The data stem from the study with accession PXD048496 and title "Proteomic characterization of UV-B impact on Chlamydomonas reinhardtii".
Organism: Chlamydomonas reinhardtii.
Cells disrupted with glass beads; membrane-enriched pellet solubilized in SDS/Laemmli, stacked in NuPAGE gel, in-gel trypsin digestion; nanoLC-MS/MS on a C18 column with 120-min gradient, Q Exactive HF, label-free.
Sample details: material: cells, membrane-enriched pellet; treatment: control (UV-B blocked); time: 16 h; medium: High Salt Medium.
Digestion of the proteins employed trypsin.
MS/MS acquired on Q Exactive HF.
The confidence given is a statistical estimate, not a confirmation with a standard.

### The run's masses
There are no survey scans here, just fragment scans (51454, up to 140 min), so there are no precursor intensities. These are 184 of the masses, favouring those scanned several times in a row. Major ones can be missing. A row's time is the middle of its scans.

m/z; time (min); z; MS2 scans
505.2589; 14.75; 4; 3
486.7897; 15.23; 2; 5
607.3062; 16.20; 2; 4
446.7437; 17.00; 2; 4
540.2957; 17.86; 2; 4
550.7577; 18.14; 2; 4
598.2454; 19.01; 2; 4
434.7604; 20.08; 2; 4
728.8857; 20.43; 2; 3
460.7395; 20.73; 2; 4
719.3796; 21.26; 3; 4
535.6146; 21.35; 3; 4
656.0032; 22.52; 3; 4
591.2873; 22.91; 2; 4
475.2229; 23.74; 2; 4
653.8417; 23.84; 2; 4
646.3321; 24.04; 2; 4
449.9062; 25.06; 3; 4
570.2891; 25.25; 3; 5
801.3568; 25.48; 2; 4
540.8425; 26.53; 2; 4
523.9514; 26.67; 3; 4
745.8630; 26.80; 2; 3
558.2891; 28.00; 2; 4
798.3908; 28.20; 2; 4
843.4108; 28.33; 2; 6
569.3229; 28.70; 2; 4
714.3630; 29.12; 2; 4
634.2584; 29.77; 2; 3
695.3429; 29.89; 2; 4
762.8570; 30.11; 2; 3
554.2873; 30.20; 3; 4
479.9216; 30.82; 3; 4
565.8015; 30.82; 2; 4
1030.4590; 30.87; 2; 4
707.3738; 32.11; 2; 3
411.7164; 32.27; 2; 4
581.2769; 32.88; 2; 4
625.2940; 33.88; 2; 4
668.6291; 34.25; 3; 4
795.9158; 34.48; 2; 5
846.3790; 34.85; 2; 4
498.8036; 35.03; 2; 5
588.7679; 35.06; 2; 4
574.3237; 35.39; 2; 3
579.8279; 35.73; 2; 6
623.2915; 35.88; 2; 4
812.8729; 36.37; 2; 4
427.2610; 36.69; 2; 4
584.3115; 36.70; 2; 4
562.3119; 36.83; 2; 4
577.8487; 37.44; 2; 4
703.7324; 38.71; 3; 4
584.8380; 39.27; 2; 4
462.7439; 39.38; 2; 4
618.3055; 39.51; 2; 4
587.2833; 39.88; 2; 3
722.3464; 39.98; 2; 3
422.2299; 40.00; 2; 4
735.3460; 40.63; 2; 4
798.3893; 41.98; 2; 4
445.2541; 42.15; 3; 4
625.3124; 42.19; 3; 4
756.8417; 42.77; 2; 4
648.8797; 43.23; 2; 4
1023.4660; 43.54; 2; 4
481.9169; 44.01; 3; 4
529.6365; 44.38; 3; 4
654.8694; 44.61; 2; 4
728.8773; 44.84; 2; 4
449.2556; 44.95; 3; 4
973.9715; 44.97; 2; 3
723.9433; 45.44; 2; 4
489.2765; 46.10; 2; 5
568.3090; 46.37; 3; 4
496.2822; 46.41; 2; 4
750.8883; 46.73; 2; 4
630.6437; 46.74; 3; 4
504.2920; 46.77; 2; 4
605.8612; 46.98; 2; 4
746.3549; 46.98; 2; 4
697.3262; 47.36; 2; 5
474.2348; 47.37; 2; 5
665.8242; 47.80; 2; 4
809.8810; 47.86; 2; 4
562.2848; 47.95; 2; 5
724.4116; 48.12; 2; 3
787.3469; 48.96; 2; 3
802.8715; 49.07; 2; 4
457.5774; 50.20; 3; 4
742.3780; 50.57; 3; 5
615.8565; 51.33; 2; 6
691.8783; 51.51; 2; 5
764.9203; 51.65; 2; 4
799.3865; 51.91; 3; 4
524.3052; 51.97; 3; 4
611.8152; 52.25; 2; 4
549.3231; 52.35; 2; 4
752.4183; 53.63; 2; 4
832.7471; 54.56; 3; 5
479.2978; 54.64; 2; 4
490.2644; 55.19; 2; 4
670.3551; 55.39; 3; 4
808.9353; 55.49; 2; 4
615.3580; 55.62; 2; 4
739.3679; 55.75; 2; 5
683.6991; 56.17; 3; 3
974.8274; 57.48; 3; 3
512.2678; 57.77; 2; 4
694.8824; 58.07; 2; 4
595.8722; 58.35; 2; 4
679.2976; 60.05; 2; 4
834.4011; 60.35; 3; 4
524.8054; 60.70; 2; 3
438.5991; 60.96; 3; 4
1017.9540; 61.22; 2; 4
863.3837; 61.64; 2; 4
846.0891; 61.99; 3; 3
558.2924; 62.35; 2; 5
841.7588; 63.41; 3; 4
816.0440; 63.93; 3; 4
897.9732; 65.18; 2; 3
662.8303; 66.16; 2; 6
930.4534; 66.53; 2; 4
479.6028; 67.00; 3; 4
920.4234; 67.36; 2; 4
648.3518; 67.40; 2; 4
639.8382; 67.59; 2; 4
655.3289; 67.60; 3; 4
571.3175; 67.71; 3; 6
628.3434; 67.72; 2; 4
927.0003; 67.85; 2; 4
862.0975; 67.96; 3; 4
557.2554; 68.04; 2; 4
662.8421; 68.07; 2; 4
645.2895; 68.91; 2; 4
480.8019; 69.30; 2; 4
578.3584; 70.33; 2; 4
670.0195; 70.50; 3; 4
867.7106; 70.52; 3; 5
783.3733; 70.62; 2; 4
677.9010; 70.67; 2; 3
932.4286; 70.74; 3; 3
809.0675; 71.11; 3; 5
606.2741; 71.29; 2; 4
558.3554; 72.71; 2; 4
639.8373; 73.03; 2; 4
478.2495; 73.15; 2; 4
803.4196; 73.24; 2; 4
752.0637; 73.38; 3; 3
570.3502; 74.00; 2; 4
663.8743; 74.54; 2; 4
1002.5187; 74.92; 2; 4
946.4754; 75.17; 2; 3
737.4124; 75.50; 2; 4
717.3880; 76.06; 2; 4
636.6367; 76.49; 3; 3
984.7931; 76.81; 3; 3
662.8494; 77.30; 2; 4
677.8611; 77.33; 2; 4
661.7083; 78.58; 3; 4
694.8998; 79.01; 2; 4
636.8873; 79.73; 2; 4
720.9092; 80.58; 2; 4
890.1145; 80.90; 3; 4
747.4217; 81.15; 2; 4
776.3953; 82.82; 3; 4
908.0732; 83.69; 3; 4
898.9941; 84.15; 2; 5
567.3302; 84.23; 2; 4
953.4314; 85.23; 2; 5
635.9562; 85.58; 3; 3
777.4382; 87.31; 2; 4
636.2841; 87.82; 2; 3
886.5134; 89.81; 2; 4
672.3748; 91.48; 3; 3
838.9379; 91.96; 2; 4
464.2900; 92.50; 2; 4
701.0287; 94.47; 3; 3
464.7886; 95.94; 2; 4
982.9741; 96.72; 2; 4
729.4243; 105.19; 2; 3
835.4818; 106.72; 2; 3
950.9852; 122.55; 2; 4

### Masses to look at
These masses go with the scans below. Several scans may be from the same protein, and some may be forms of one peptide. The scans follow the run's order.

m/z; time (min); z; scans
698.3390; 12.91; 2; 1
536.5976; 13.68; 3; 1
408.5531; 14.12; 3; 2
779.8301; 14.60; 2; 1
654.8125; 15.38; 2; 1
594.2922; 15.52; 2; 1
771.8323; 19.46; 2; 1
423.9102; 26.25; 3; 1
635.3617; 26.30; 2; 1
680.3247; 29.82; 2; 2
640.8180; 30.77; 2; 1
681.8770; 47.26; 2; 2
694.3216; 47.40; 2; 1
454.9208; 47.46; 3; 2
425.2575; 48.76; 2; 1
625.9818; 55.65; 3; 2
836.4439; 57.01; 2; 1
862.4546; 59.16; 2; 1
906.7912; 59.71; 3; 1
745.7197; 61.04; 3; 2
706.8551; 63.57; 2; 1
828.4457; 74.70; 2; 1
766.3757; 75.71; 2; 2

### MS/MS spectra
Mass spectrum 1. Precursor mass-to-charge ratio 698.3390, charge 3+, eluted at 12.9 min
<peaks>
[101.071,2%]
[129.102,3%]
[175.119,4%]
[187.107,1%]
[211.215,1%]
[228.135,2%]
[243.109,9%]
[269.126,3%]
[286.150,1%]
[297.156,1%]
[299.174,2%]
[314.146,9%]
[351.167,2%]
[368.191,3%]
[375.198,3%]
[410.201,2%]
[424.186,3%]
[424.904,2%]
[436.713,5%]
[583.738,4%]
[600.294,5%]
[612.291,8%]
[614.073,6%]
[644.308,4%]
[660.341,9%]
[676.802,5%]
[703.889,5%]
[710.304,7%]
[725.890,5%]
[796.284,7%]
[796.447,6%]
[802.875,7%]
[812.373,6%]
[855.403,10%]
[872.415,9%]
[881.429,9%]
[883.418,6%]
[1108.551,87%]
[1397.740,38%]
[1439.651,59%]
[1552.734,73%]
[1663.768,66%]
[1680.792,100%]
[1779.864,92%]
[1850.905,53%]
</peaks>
Top hit: GGQAVQLSEDHVPDREAER
Match probability: 0.99
Fragment assignments:
ion	m/z
imm. Q	101.071
y1	175.119
int VQ	228.135
b3	243.109
y2-H2O	286.150
int QAV	299.174
b4	314.146
y3	375.198
y7++	436.713
y10++	612.291
y5	660.341
y7-NH3	855.403
y7	872.415
y15-H2O++	881.429
y9	1108.551
y12	1439.651
y13	1552.734
y14-NH3	1663.768
y14	1680.792
y15	1779.864
y16	1850.905

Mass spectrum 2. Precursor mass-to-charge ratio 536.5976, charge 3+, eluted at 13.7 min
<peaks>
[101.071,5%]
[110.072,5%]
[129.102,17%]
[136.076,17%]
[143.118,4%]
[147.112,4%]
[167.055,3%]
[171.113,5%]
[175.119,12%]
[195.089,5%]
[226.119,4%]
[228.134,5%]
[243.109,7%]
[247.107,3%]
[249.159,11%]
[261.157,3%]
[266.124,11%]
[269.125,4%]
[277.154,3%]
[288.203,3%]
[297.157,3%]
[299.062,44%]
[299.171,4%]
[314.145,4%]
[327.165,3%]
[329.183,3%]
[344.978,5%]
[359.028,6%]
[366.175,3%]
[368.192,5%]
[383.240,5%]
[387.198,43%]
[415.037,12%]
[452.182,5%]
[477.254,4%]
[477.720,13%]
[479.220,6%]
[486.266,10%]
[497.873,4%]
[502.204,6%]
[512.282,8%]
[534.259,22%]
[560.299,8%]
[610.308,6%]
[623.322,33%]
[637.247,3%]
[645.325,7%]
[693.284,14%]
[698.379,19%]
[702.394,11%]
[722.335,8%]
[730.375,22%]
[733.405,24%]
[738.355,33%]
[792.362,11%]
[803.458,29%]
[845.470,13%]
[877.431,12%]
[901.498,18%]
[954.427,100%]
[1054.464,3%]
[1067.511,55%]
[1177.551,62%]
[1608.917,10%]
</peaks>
Against scan 1, the neutral mass is about 485.22 Da lighter. Recurring here: scan 1's b3, b4 and y1. Moved by the same mass: scan 1's y7 to 387.198 (y3 here), y9 to 623.322 (y5 here), y12 to 954.427 (y8 here), y13 to 1067.511 (y9 here).
Top hit: GGQAVQLSEDHVPDR
Match probability: 0.99
Fragment assignments:
ion	m/z
imm. Q	101.071
imm. H	110.072
int AV-CO	143.118
int AV	171.113
y1	175.119
int VQ	228.134
b3	243.109
int QAV	299.171
b4	314.145
int QLS	329.183
y3	387.198
y8++	477.720
y4	486.266
y9++	534.259
y5	623.322
y6	738.355
y8	954.427
y9	1067.511
y10-H2O	1177.551

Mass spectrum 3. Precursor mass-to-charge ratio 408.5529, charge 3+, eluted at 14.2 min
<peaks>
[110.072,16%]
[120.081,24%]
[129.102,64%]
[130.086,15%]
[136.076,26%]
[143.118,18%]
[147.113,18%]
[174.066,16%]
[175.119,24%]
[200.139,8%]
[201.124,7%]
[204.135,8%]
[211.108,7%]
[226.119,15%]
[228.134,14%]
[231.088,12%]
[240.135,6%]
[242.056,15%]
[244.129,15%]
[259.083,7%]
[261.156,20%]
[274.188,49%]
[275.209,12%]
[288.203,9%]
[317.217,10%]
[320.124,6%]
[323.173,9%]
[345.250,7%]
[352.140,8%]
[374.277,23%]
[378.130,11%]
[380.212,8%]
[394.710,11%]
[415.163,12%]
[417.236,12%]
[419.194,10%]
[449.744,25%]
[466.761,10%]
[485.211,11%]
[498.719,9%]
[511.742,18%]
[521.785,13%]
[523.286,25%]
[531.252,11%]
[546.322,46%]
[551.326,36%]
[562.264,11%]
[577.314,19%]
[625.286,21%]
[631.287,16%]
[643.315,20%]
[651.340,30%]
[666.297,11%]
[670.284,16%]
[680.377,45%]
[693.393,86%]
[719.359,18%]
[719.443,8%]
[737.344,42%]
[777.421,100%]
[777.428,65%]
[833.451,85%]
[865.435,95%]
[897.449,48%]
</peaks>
Top hit: VQVGM(ox)FGDVKK
Match probability: 0.99
Fragment assignments:
ion	m/z
imm. F	120.081
y1-H2O	129.102
y1-NH3	130.086
y1	147.113
a2	200.139
b2-NH3	211.108
b2	228.134
y2	275.209
int FGD	320.124
y3	374.277
int FGDV	419.194
b5	531.252
y5	546.322
y6	693.393
y8-CH4SO	833.451
y8	897.449

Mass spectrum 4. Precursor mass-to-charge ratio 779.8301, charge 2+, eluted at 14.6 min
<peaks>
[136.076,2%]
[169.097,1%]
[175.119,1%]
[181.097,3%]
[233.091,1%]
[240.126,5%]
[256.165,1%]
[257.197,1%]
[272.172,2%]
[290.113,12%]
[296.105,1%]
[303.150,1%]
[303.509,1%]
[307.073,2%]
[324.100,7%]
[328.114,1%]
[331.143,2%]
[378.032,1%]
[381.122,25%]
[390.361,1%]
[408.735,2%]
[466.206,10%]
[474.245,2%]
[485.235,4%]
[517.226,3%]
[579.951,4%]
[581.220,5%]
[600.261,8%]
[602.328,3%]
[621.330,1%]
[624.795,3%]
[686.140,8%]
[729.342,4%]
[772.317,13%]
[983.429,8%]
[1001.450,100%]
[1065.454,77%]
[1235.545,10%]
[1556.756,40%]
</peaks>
Top hit: YC(cam)GIPSSNVDGDM(ox)K
Match probability: 0.90
Fragment assignments:
ion	m/z
imm. Y	136.076
a2	296.105
b2	324.100
int C(cam)GI	331.143
b3	381.122
y4	466.206
int PSSNV	485.235
y5-CH4SO	517.226
y5	581.220
int PSSNVD	600.261
y10-CH4SO	1001.450
y10	1065.454
y12	1235.545

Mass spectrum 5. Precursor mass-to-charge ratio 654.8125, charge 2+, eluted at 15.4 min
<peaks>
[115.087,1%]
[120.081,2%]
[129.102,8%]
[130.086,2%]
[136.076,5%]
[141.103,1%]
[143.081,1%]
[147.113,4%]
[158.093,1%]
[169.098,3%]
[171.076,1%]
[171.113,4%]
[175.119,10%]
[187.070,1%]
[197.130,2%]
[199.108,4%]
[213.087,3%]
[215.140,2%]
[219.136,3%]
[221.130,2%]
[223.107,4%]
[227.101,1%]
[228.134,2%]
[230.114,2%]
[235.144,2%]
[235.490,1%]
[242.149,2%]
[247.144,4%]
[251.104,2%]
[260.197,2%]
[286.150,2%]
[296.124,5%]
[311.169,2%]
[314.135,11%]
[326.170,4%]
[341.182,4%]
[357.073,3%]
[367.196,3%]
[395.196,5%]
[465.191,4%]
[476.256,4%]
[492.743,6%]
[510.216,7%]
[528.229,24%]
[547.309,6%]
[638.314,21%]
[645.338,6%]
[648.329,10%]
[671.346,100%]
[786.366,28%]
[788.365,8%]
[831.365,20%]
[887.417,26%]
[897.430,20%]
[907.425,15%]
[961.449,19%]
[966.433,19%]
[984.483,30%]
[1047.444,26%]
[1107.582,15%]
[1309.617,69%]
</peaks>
Top hit: (pyro)-QNVPTDPAEAQR
Match probability: 0.90
Fragment assignments:
ion	m/z
y1-NH3	158.093
y1	175.119
y2-NH3	286.150
int PTD-H2O	296.124
int NVP	311.169
int PTD	314.135
y9++	492.743
y6	671.346
y7	786.366
b8-H2O	788.365
y8	887.417
y9	984.483

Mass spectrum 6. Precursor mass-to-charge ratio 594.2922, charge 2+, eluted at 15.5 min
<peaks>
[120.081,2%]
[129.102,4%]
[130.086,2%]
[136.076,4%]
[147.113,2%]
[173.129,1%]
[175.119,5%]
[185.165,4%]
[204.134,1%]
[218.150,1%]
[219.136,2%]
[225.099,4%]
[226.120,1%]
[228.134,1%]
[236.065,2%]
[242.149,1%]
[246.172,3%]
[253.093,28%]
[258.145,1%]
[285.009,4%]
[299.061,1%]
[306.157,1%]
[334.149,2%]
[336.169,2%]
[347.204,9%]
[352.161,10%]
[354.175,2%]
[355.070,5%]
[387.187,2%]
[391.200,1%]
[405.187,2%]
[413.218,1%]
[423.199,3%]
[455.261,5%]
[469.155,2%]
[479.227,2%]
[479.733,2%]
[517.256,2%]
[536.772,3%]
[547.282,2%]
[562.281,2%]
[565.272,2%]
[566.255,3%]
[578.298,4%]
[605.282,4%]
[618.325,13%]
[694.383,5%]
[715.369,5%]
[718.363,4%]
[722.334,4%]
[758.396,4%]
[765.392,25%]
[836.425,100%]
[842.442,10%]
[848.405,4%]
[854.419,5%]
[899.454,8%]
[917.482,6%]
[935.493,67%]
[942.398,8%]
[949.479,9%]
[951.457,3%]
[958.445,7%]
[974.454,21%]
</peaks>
Top hit: DHVAFGVDATR
Match probability: 0.99
Fragment assignments:
ion	m/z
imm. F	120.081
y1	175.119
a2	225.099
b2	253.093
b3-H2O	334.149
y3	347.204
b3	352.161
int VDAT	387.187
b4-H2O	405.187
b4	423.199
y6	618.325
y7	765.392
y8	836.425
y9-H2O	917.482
y9	935.493

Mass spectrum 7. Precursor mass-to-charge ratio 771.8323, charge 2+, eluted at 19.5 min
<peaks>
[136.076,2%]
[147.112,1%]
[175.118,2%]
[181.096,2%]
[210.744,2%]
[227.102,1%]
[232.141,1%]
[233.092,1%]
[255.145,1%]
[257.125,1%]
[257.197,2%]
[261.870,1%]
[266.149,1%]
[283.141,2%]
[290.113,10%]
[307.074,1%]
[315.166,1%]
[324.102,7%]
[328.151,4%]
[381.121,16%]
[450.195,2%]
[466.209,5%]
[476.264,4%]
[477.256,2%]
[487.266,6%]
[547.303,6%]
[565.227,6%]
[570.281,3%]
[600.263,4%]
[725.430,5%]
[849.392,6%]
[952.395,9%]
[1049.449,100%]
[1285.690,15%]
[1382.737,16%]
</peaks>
Against scan 4, the neutral mass is about 16.00 Da lighter. The peaks in common include scan 4's b2 and b3. Shifted by that mass: that scan's y5 to 565.227, y10 to 1049.449.
Top hit: YC(cam)GIPSSNVDGDMK
Match probability: 0.99
Fragment assignments:
ion	m/z
imm. Y	136.076
y1	147.112
b2	324.102
b3	381.121
y4	450.195
y5	565.227
int PSSNVD	600.263
y9	952.395
y10	1049.449

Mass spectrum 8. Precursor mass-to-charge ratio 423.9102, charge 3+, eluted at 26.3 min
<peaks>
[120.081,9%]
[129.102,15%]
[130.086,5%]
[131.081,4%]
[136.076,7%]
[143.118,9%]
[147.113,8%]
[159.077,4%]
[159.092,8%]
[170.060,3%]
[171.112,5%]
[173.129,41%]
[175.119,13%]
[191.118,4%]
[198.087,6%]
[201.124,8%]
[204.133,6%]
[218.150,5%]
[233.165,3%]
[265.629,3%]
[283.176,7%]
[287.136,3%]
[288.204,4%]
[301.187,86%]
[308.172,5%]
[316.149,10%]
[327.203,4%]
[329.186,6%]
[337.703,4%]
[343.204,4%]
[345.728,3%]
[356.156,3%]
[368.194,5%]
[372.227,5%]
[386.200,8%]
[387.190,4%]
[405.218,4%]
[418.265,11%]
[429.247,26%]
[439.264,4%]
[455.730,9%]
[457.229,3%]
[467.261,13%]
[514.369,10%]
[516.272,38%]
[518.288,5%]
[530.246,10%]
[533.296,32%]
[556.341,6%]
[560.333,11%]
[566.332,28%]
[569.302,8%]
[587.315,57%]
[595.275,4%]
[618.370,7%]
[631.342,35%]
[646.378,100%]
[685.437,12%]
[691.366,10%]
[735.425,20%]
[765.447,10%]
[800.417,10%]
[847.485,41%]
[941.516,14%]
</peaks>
Top hit: GTGLVGVVASGAPGK
Match probability: 0.98
Fragment assignments:
ion	m/z
y1-H2O	129.102
y1-NH3	130.086
a2	131.081
y1	147.113
b2	159.077
b3-H2O	198.087
y2	204.133
y3-H2O	283.176
int ASGA	287.136
y3	301.187
int GLVG	327.203
b4	329.186
y4	372.227
y5	429.247
b6-H2O	467.261
y6	516.272
b7-H2O	566.332
y7-H2O	569.302
y7	587.315

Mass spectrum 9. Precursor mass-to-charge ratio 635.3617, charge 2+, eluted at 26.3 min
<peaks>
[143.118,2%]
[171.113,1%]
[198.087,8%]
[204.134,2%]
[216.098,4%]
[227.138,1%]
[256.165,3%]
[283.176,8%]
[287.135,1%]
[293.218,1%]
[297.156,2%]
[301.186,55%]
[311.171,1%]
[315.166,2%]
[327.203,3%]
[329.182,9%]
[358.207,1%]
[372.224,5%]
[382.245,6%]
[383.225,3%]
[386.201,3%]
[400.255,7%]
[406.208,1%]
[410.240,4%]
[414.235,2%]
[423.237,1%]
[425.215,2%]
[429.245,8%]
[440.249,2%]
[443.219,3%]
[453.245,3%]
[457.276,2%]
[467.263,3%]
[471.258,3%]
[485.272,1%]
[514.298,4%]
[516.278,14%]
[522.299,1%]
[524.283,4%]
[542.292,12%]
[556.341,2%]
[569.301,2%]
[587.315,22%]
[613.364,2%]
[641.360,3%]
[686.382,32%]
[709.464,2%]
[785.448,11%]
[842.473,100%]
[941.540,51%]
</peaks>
Same neutral mass as scan 8, at another charge and at about the same time. Recurring here: that scan's b4, y2, y3, y4, y5, y6 and y7.
Top hit: GTGLVGVVASGAPGK
Match probability: 0.99
Fragment assignments:
ion	m/z
int GL-CO	143.118
int GL	171.113
b3-H2O	198.087
y2	204.134
b3	216.098
int VGV	256.165
y3-H2O	283.176
int ASGA	287.135
y3	301.186
b4-H2O	311.171
int VASG	315.166
int GLVG	327.203
b4	329.182
y4	372.224
b5-H2O	410.240
y5	429.245
a6	457.276
b6-H2O	467.263
b6	485.272
y6	516.278
y7-H2O	569.301
y7	587.315
y8	686.382
y9	785.448
y10	842.473
y11	941.540

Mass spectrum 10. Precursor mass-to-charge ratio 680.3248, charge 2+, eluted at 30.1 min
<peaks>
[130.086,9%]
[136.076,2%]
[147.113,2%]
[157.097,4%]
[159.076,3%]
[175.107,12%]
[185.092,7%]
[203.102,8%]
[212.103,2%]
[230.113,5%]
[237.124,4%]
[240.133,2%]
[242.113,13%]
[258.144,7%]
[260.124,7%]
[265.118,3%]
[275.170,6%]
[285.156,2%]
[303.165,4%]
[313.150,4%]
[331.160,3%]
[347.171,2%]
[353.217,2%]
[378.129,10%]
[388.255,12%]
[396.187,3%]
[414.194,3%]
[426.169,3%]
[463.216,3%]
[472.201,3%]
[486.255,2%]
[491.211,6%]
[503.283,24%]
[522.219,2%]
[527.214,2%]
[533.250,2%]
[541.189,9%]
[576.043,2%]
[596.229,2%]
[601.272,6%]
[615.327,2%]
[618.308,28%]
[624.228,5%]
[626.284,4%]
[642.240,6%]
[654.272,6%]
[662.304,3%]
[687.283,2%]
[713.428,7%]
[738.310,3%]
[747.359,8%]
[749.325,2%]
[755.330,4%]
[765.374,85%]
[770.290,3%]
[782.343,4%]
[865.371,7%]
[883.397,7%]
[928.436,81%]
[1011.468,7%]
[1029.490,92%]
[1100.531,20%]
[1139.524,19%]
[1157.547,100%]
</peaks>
Top hit: TTGATYFDDLQK
Match probability: 0.99
Fragment assignments:
ion	m/z
y1-NH3	130.086
imm. Y	136.076
y1	147.113
int TG	159.076
a2	175.107
b2-H2O	185.092
b2	203.102
int TGA-H2O	212.103
int TGA	230.113
int TY-CO	237.124
b3-H2O	242.113
y2-NH3	258.144
b3	260.124
int TY	265.118
y2	275.170
a4	303.165
b4-H2O	313.150
b4	331.160
int FDD	378.129
y3	388.255
b5-H2O	414.194
int DDLQ	472.201
y4-NH3	486.255
int FDDL	491.211
y4	503.283
int TYFD	527.214
int YFDD	541.189
y5-NH3	601.272
y5	618.308
y6-H2O	747.359
y6	765.374
y7	928.436
y8-H2O	1011.468
y8	1029.490
y9	1100.531
y10-H2O	1139.524
y10	1157.547

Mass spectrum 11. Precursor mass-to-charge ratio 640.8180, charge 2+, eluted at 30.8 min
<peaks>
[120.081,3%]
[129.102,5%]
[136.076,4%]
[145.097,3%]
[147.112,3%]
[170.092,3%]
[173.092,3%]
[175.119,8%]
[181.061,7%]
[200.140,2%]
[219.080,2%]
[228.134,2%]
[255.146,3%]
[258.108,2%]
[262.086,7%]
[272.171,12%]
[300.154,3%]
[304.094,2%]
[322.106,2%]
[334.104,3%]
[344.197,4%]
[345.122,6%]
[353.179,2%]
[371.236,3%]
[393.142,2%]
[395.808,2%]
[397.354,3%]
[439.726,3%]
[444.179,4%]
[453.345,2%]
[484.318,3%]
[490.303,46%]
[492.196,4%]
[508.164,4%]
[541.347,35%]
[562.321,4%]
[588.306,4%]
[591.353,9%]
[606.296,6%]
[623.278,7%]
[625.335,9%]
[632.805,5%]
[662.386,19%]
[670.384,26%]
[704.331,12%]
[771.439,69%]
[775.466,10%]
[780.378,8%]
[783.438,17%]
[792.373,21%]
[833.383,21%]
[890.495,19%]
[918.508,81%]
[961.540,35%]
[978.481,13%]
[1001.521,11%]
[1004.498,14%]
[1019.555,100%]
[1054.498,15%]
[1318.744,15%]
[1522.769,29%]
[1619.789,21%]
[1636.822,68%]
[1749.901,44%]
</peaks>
Top hit: NM(ox)TFTEGLVPR
Match probability: 0.99
Fragment assignments:
ion	m/z
imm. F	120.081
y1	175.119
y2-NH3	255.146
b2	262.086
y2	272.171
int EGL	300.154
b3-H2O	345.122
y3	371.236
y4	484.318
b4-H2O	492.196
y5	541.347
y6	670.384
y7	771.439
y8	918.508
y9	1019.555

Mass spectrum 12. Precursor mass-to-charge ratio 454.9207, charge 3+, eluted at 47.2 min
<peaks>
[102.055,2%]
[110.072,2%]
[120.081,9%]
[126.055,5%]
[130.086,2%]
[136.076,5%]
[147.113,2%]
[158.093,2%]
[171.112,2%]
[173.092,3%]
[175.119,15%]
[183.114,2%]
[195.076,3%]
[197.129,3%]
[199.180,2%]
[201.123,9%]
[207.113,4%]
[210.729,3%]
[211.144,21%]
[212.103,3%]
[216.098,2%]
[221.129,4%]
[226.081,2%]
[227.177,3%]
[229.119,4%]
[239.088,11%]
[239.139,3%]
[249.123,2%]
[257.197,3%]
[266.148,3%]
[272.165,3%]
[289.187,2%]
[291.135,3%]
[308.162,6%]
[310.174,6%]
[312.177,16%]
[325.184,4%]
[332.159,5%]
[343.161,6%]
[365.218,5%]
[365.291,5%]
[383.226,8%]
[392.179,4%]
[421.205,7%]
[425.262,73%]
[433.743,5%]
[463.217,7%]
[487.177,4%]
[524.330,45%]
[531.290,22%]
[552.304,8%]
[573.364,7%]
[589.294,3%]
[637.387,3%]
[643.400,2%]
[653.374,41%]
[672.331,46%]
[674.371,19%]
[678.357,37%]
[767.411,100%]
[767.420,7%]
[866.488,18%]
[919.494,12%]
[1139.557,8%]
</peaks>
Top hit: NPLTAVNEVLHR
Match probability: 0.99
Fragment assignments:
ion	m/z
imm. E	102.055
imm. H	110.072
y1-NH3	158.093
y1	175.119
b2-NH3	195.076
b2	212.103
b3-NH3	308.162
y2	312.177
b3	325.184
int VNE	343.161
int PLTA	383.226
y3	425.262
y7++	433.743
y4	524.330
y5	653.374
y6	767.420
y7	866.488

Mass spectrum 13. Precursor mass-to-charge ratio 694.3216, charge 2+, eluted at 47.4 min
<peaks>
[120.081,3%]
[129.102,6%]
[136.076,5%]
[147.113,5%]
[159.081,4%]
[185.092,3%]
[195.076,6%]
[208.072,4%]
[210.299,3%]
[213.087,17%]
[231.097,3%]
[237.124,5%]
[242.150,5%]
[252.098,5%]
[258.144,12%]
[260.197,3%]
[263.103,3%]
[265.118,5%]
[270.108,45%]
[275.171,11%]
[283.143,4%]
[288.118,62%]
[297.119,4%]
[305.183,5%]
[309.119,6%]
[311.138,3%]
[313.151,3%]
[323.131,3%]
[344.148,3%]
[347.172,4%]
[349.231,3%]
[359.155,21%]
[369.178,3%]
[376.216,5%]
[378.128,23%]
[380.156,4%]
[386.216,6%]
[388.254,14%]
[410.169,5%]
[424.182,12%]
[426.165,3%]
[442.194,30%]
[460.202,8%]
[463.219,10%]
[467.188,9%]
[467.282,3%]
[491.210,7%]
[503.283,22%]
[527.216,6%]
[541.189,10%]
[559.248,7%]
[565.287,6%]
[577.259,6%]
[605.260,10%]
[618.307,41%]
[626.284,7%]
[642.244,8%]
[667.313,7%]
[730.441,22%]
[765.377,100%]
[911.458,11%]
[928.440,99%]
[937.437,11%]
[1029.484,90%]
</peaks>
Against scan 10, this peptide measures about 27.99 Da heavier. The peaks in common include scan 10's y1, y2, y3, y4, y5, y6, y7 and y8. Moved by the same mass: scan 10's b2 to 231.097, b3 to 288.118, b4 to 359.155.
Top hit: (fo)-TTGATYFDDLQK
Match probability: 0.90
Fragment assignments:
ion	m/z
imm. F	120.081
y1-H2O	129.102
imm. Y	136.076
y1	147.113
b2-H2O	213.087
b2	231.097
int TY-CO	237.124
int LQ	242.150
y2-NH3	258.144
int FD	263.103
int TY	265.118
b3-H2O	270.108
y2	275.171
int YF-CO	283.143
b3	288.118
int YF	311.138
b4	359.155
int FDD	378.128
y3	388.254
int YFD	426.165
b5-H2O	442.194
b5	460.202
int FDDL	491.210
y4	503.283
int TYFD	527.216
int YFDD	541.189
b6-H2O	605.260
y5	618.307
y6	765.377
y7	928.440
y8	1029.484

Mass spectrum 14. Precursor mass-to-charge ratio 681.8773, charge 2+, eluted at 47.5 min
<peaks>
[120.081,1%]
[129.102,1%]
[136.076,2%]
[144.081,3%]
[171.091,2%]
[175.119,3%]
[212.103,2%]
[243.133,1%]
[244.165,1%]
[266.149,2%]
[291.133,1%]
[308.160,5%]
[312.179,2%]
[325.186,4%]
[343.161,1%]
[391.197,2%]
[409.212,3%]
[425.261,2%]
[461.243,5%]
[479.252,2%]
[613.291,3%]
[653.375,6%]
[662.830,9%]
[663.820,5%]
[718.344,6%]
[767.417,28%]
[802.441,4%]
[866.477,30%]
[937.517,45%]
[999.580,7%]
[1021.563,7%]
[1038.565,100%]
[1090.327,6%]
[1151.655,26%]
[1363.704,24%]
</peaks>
Same neutral mass as scan 12, in a different charge state and at about the same time. Shared peaks include scan 12's b2, b3, y1, y2, y3, y5, y6 and y7.
Top hit: NPLTAVNEVLHR
Match probability: 0.99
Fragment assignments:
ion	m/z
y1	175.119
b2	212.103
b3-NH3	308.160
y2	312.179
b3	325.186
int VNE	343.161
b4-NH3	409.212
y3	425.261
b5-H2O	479.252
y5	653.375
y6	767.417
y7	866.477
y8	937.517
y9	1038.565
y10	1151.655

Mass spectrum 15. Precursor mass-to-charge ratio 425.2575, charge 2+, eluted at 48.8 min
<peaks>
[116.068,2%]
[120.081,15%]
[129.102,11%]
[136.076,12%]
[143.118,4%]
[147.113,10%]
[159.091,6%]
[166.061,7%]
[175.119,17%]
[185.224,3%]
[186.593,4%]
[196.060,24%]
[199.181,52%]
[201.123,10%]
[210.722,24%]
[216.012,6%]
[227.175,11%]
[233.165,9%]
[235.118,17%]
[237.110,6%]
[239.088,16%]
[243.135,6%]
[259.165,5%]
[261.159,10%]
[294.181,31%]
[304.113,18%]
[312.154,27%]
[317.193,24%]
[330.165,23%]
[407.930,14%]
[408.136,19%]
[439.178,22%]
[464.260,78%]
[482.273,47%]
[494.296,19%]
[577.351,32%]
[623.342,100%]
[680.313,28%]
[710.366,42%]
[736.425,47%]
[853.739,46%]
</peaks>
Top hit: LLESLFK
Match probability: 0.98
Fragment assignments:
ion	m/z
imm. F	120.081
y1-H2O	129.102
y1	147.113
a2	199.181
b2	227.175
y2	294.181
int LES-H2O	312.154
int LES	330.165
y4	494.296
y5	623.342
y6	736.425

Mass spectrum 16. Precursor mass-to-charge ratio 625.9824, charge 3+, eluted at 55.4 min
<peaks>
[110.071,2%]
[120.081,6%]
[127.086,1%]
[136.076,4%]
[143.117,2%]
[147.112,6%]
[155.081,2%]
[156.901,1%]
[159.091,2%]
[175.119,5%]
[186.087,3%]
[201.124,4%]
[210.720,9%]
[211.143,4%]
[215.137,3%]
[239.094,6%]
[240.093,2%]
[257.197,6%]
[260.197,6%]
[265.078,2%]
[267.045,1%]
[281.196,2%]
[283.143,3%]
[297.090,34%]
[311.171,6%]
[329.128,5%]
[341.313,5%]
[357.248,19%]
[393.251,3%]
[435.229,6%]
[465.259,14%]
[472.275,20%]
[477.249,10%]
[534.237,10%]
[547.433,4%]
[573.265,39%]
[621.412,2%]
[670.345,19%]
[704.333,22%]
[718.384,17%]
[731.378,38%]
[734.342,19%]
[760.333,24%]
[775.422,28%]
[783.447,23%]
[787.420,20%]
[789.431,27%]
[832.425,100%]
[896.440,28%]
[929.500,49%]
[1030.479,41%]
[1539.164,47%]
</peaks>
Top hit: none found

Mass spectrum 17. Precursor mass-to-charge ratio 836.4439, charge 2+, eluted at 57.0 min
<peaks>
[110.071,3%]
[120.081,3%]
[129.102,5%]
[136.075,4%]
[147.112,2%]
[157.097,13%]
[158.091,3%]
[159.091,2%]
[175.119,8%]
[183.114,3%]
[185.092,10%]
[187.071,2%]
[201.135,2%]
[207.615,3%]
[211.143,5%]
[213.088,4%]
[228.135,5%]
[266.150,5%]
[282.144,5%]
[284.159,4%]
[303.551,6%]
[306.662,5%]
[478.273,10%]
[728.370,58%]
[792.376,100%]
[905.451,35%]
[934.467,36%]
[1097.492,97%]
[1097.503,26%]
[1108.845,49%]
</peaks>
Top hit: SPPSITLALPVM(ox)C(cam)AAK
Match probability: 0.90
Fragment assignments:
ion	m/z
y1-H2O	129.102
y1	147.112
a2	157.097
b2	185.092
b3	282.144
y7-CH4SO	728.370
y7	792.376
y8	905.451

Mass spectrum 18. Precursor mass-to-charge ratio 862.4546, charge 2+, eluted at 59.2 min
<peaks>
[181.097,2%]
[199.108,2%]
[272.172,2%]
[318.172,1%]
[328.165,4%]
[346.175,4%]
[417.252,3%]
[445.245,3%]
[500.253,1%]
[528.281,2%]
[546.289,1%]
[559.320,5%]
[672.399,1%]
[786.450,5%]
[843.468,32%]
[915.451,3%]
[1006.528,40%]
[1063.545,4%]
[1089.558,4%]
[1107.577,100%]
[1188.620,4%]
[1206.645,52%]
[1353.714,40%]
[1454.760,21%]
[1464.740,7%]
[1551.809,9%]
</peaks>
Top hit: TAPTFVTYGNLSSLPR
Match probability: 0.99
Fragment assignments:
ion	m/z
int PT-H2O	181.097
int PT	199.108
y2	272.172
int PTF-H2O	328.165
int PTF	346.175
int PTFV	445.245
b5-H2O	500.253
int PTFVT	546.289
y5	559.320
y6	672.399
y7	786.450
y8	843.468
y9	1006.528
y10-H2O	1089.558
y10	1107.577
y11	1206.645
y12	1353.714
y13	1454.760
y14	1551.809

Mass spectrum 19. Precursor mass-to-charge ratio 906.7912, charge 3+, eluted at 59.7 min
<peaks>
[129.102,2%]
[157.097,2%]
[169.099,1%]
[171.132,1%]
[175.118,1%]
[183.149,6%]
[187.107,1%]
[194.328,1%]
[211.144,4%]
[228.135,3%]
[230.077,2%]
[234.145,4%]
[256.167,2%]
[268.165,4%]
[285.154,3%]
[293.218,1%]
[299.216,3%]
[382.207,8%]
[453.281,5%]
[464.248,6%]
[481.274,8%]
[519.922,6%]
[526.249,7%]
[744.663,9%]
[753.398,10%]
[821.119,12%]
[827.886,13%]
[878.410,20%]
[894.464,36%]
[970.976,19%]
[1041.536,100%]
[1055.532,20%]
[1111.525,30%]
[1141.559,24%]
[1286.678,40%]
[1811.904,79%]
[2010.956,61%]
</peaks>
Top hit: AGVPLGNVAALTGSDNAVKEAQEYESK
Match probability: 0.90
Fragment assignments:
ion	m/z
y1-H2O	129.102
b3	228.135
y2	234.145
int AAL	256.167
int PLG	268.165
int LGN	285.154
int PLGN	382.207
int PLGNV	481.274
y4	526.249
y15++	827.886
y16++	878.410
y20++	1055.532
y9	1111.525
y19	2010.956

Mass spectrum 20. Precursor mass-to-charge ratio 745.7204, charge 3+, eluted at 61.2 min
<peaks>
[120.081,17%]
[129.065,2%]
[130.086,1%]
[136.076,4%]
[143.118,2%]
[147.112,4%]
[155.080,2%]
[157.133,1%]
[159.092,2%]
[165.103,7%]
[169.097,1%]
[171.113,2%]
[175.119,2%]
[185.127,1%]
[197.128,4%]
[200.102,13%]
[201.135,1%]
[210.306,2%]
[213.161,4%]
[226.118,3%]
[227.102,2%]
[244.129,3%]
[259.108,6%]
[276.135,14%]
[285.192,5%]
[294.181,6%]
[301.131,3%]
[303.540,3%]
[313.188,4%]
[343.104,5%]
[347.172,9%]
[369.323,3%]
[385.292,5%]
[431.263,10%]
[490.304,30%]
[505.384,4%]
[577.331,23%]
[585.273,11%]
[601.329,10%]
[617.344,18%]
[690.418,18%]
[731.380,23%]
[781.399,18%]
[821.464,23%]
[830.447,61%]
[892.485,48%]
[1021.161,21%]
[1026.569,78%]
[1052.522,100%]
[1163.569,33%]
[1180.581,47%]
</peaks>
Top hit: FQAVLDKYDEPVVNWNAVK
Match probability: 0.99
Fragment assignments:
ion	m/z
imm. F	120.081
y1-NH3	130.086
imm. Y	136.076
y1	147.112
imm. W	159.092
b2-NH3	259.108
b2	276.135
int VVN	313.188
b3	347.172
y4	431.263
y5	617.344
y6	731.380
y13++	781.399
y7	830.447
y9	1026.569

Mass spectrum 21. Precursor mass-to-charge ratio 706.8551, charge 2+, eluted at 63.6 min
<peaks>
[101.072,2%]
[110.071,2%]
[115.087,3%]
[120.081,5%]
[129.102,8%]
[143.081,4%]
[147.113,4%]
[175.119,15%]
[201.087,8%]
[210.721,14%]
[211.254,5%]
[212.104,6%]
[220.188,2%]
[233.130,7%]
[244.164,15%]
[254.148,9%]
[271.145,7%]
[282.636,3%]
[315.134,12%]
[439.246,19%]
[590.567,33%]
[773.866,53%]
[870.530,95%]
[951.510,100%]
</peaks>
Top hit: AENFGQIMYAIR
Match probability: 0.90
Fragment assignments:
ion	m/z
imm. Q	101.072
imm. F	120.081
y1	175.119
b2	201.087
b3	315.134
y8	951.510

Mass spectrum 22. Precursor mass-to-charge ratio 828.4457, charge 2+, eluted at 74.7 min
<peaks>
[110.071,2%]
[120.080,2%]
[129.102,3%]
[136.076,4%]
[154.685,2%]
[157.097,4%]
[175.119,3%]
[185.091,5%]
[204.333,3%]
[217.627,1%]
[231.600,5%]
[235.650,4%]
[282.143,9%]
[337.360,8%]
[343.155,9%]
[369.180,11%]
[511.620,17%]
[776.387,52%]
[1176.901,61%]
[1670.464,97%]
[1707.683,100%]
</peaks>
Compared with scan 17, this peptide measures about 16.00 Da lighter. Shared peaks include that scan's b2 and b3. Moved by the same mass: scan 17's y7 to 776.387.
Top hit: SPPSITLALPVMC(cam)AAK
Match probability: 0.90
Fragment assignments:
ion	m/z
y1-H2O	129.102
a2	157.097
b2	185.091
b3	282.143
b4	369.180
y7	776.387

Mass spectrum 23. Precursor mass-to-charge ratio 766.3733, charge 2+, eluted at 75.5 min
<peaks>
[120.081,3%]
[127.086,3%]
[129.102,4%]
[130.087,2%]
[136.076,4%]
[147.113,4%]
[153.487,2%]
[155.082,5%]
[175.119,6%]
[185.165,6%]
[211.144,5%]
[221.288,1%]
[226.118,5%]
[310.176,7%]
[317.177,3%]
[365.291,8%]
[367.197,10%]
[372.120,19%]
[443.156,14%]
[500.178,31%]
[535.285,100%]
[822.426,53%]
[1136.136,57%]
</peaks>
Top hit: C(pyrocam)DLAGPLSSLPAGYK
Match probability: 0.70
Fragment assignments:
ion	m/z
int GP-CO	127.086
y1-H2O	129.102
y1-NH3	130.087
imm. Y	136.076
y1	147.113
int GP	155.082
int PL	211.144
int AGP	226.118
y2	310.176
y3	367.197
b3	372.120
b4	443.156
b5	500.178
y5	535.285
y8	822.426

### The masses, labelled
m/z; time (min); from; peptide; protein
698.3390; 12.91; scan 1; GGQAVQLSEDHVPDREAER; PPM-type phosphatase domain-containing protein (A0A2K3DGU8)
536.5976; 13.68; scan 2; GGQAVQLSEDHVPDR; PPM-type phosphatase domain-containing protein (A0A2K3DGU8)
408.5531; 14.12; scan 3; VQVGM(ox)FGDVKK; Uncharacterized protein (A0A2K3E4Y0)
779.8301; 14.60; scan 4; YC(cam)GIPSSNVDGDM(ox)K; Uncharacterized protein (A8J7S1)
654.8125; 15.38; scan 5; (pyro)-QNVPTDPAEAQR; RRM domain-containing protein (A0A2K3CSA5)
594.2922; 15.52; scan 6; DHVAFGVDATR; Uncharacterized protein (A8IKI9)
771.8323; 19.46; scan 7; YC(cam)GIPSSNVDGDMK; Uncharacterized protein (A8J7S1)
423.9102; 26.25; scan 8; GTGLVGVVASGAPGK; Uncharacterized protein (A8IKI9)
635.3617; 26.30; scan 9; GTGLVGVVASGAPGK; Uncharacterized protein (A8IKI9)
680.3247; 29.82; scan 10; TTGATYFDDLQK; PSAG
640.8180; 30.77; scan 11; NM(ox)TFTEGLVPR; Glucosamine/galactosamine-6-phosphate isomerase domain-containing protein (A0A2K3DH97)
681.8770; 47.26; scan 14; NPLTAVNEVLHR; Uncharacterized protein (A8IKI9)
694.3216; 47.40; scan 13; (fo)-TTGATYFDDLQK; PSAG
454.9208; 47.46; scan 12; NPLTAVNEVLHR; Uncharacterized protein (A8IKI9)
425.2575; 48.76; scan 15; LLESLFK; Ferrochelatase (A0A2K3DKI3)
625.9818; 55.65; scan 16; not assigned; -
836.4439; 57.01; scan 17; SPPSITLALPVM(ox)C(cam)AAK; Glucosamine/galactosamine-6-phosphate isomerase domain-containing protein (A0A2K3DH97)
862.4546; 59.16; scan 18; TAPTFVTYGNLSSLPR; Uncharacterized protein (A8IKI9)
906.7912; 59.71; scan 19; AGVPLGNVAALTGSDNAVKEAQEYESK; Glucosamine/galactosamine-6-phosphate isomerase domain-containing protein (A0A2K3DH97)
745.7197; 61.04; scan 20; FQAVLDKYDEPVVNWNAVK; PDZ domain-containing protein (A0A2K3E6S5)
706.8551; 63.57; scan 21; AENFGQIMYAIR; PDZ domain-containing protein (A0A2K3E6S5)
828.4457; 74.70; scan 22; SPPSITLALPVMC(cam)AAK; Glucosamine/galactosamine-6-phosphate isomerase domain-containing protein (A0A2K3DH97)
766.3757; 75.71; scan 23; C(pyrocam)DLAGPLSSLPAGYK (uncertain); Uncharacterized protein (A8J7S1), if the peptide is right

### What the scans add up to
- Scans 1 and 2: 2 peptides of PPM-type phosphatase domain-containing protein (CHLRE_08g365632v5, A0A2K3DGU8). These scans cover residues 177-195 of its 341 residues.
- Scans 6, 8, 9, 12, 14 and 18: 4 peptides of Uncharacterized protein (CHLRE_12g509750v5, A8IKI9). These scans cover residues 154-164, 205-216, 361-375 and 461-476 of its 485 residues.
- Scans 11, 17, 19 and 22: 3 peptides of Glucosamine/galactosamine-6-phosphate isomerase domain-containing protein (CHLRE_08g370650v5, A0A2K3DH97). These scans cover residues 169-195, 204-214 and 255-270 of its 345 residues.
- Scans 20 and 21: 2 peptides of PDZ domain-containing protein (CHLRE_01g031100v5, A0A2K3E6S5). These scans cover residues 129-140 and 302-320 of its 334 residues.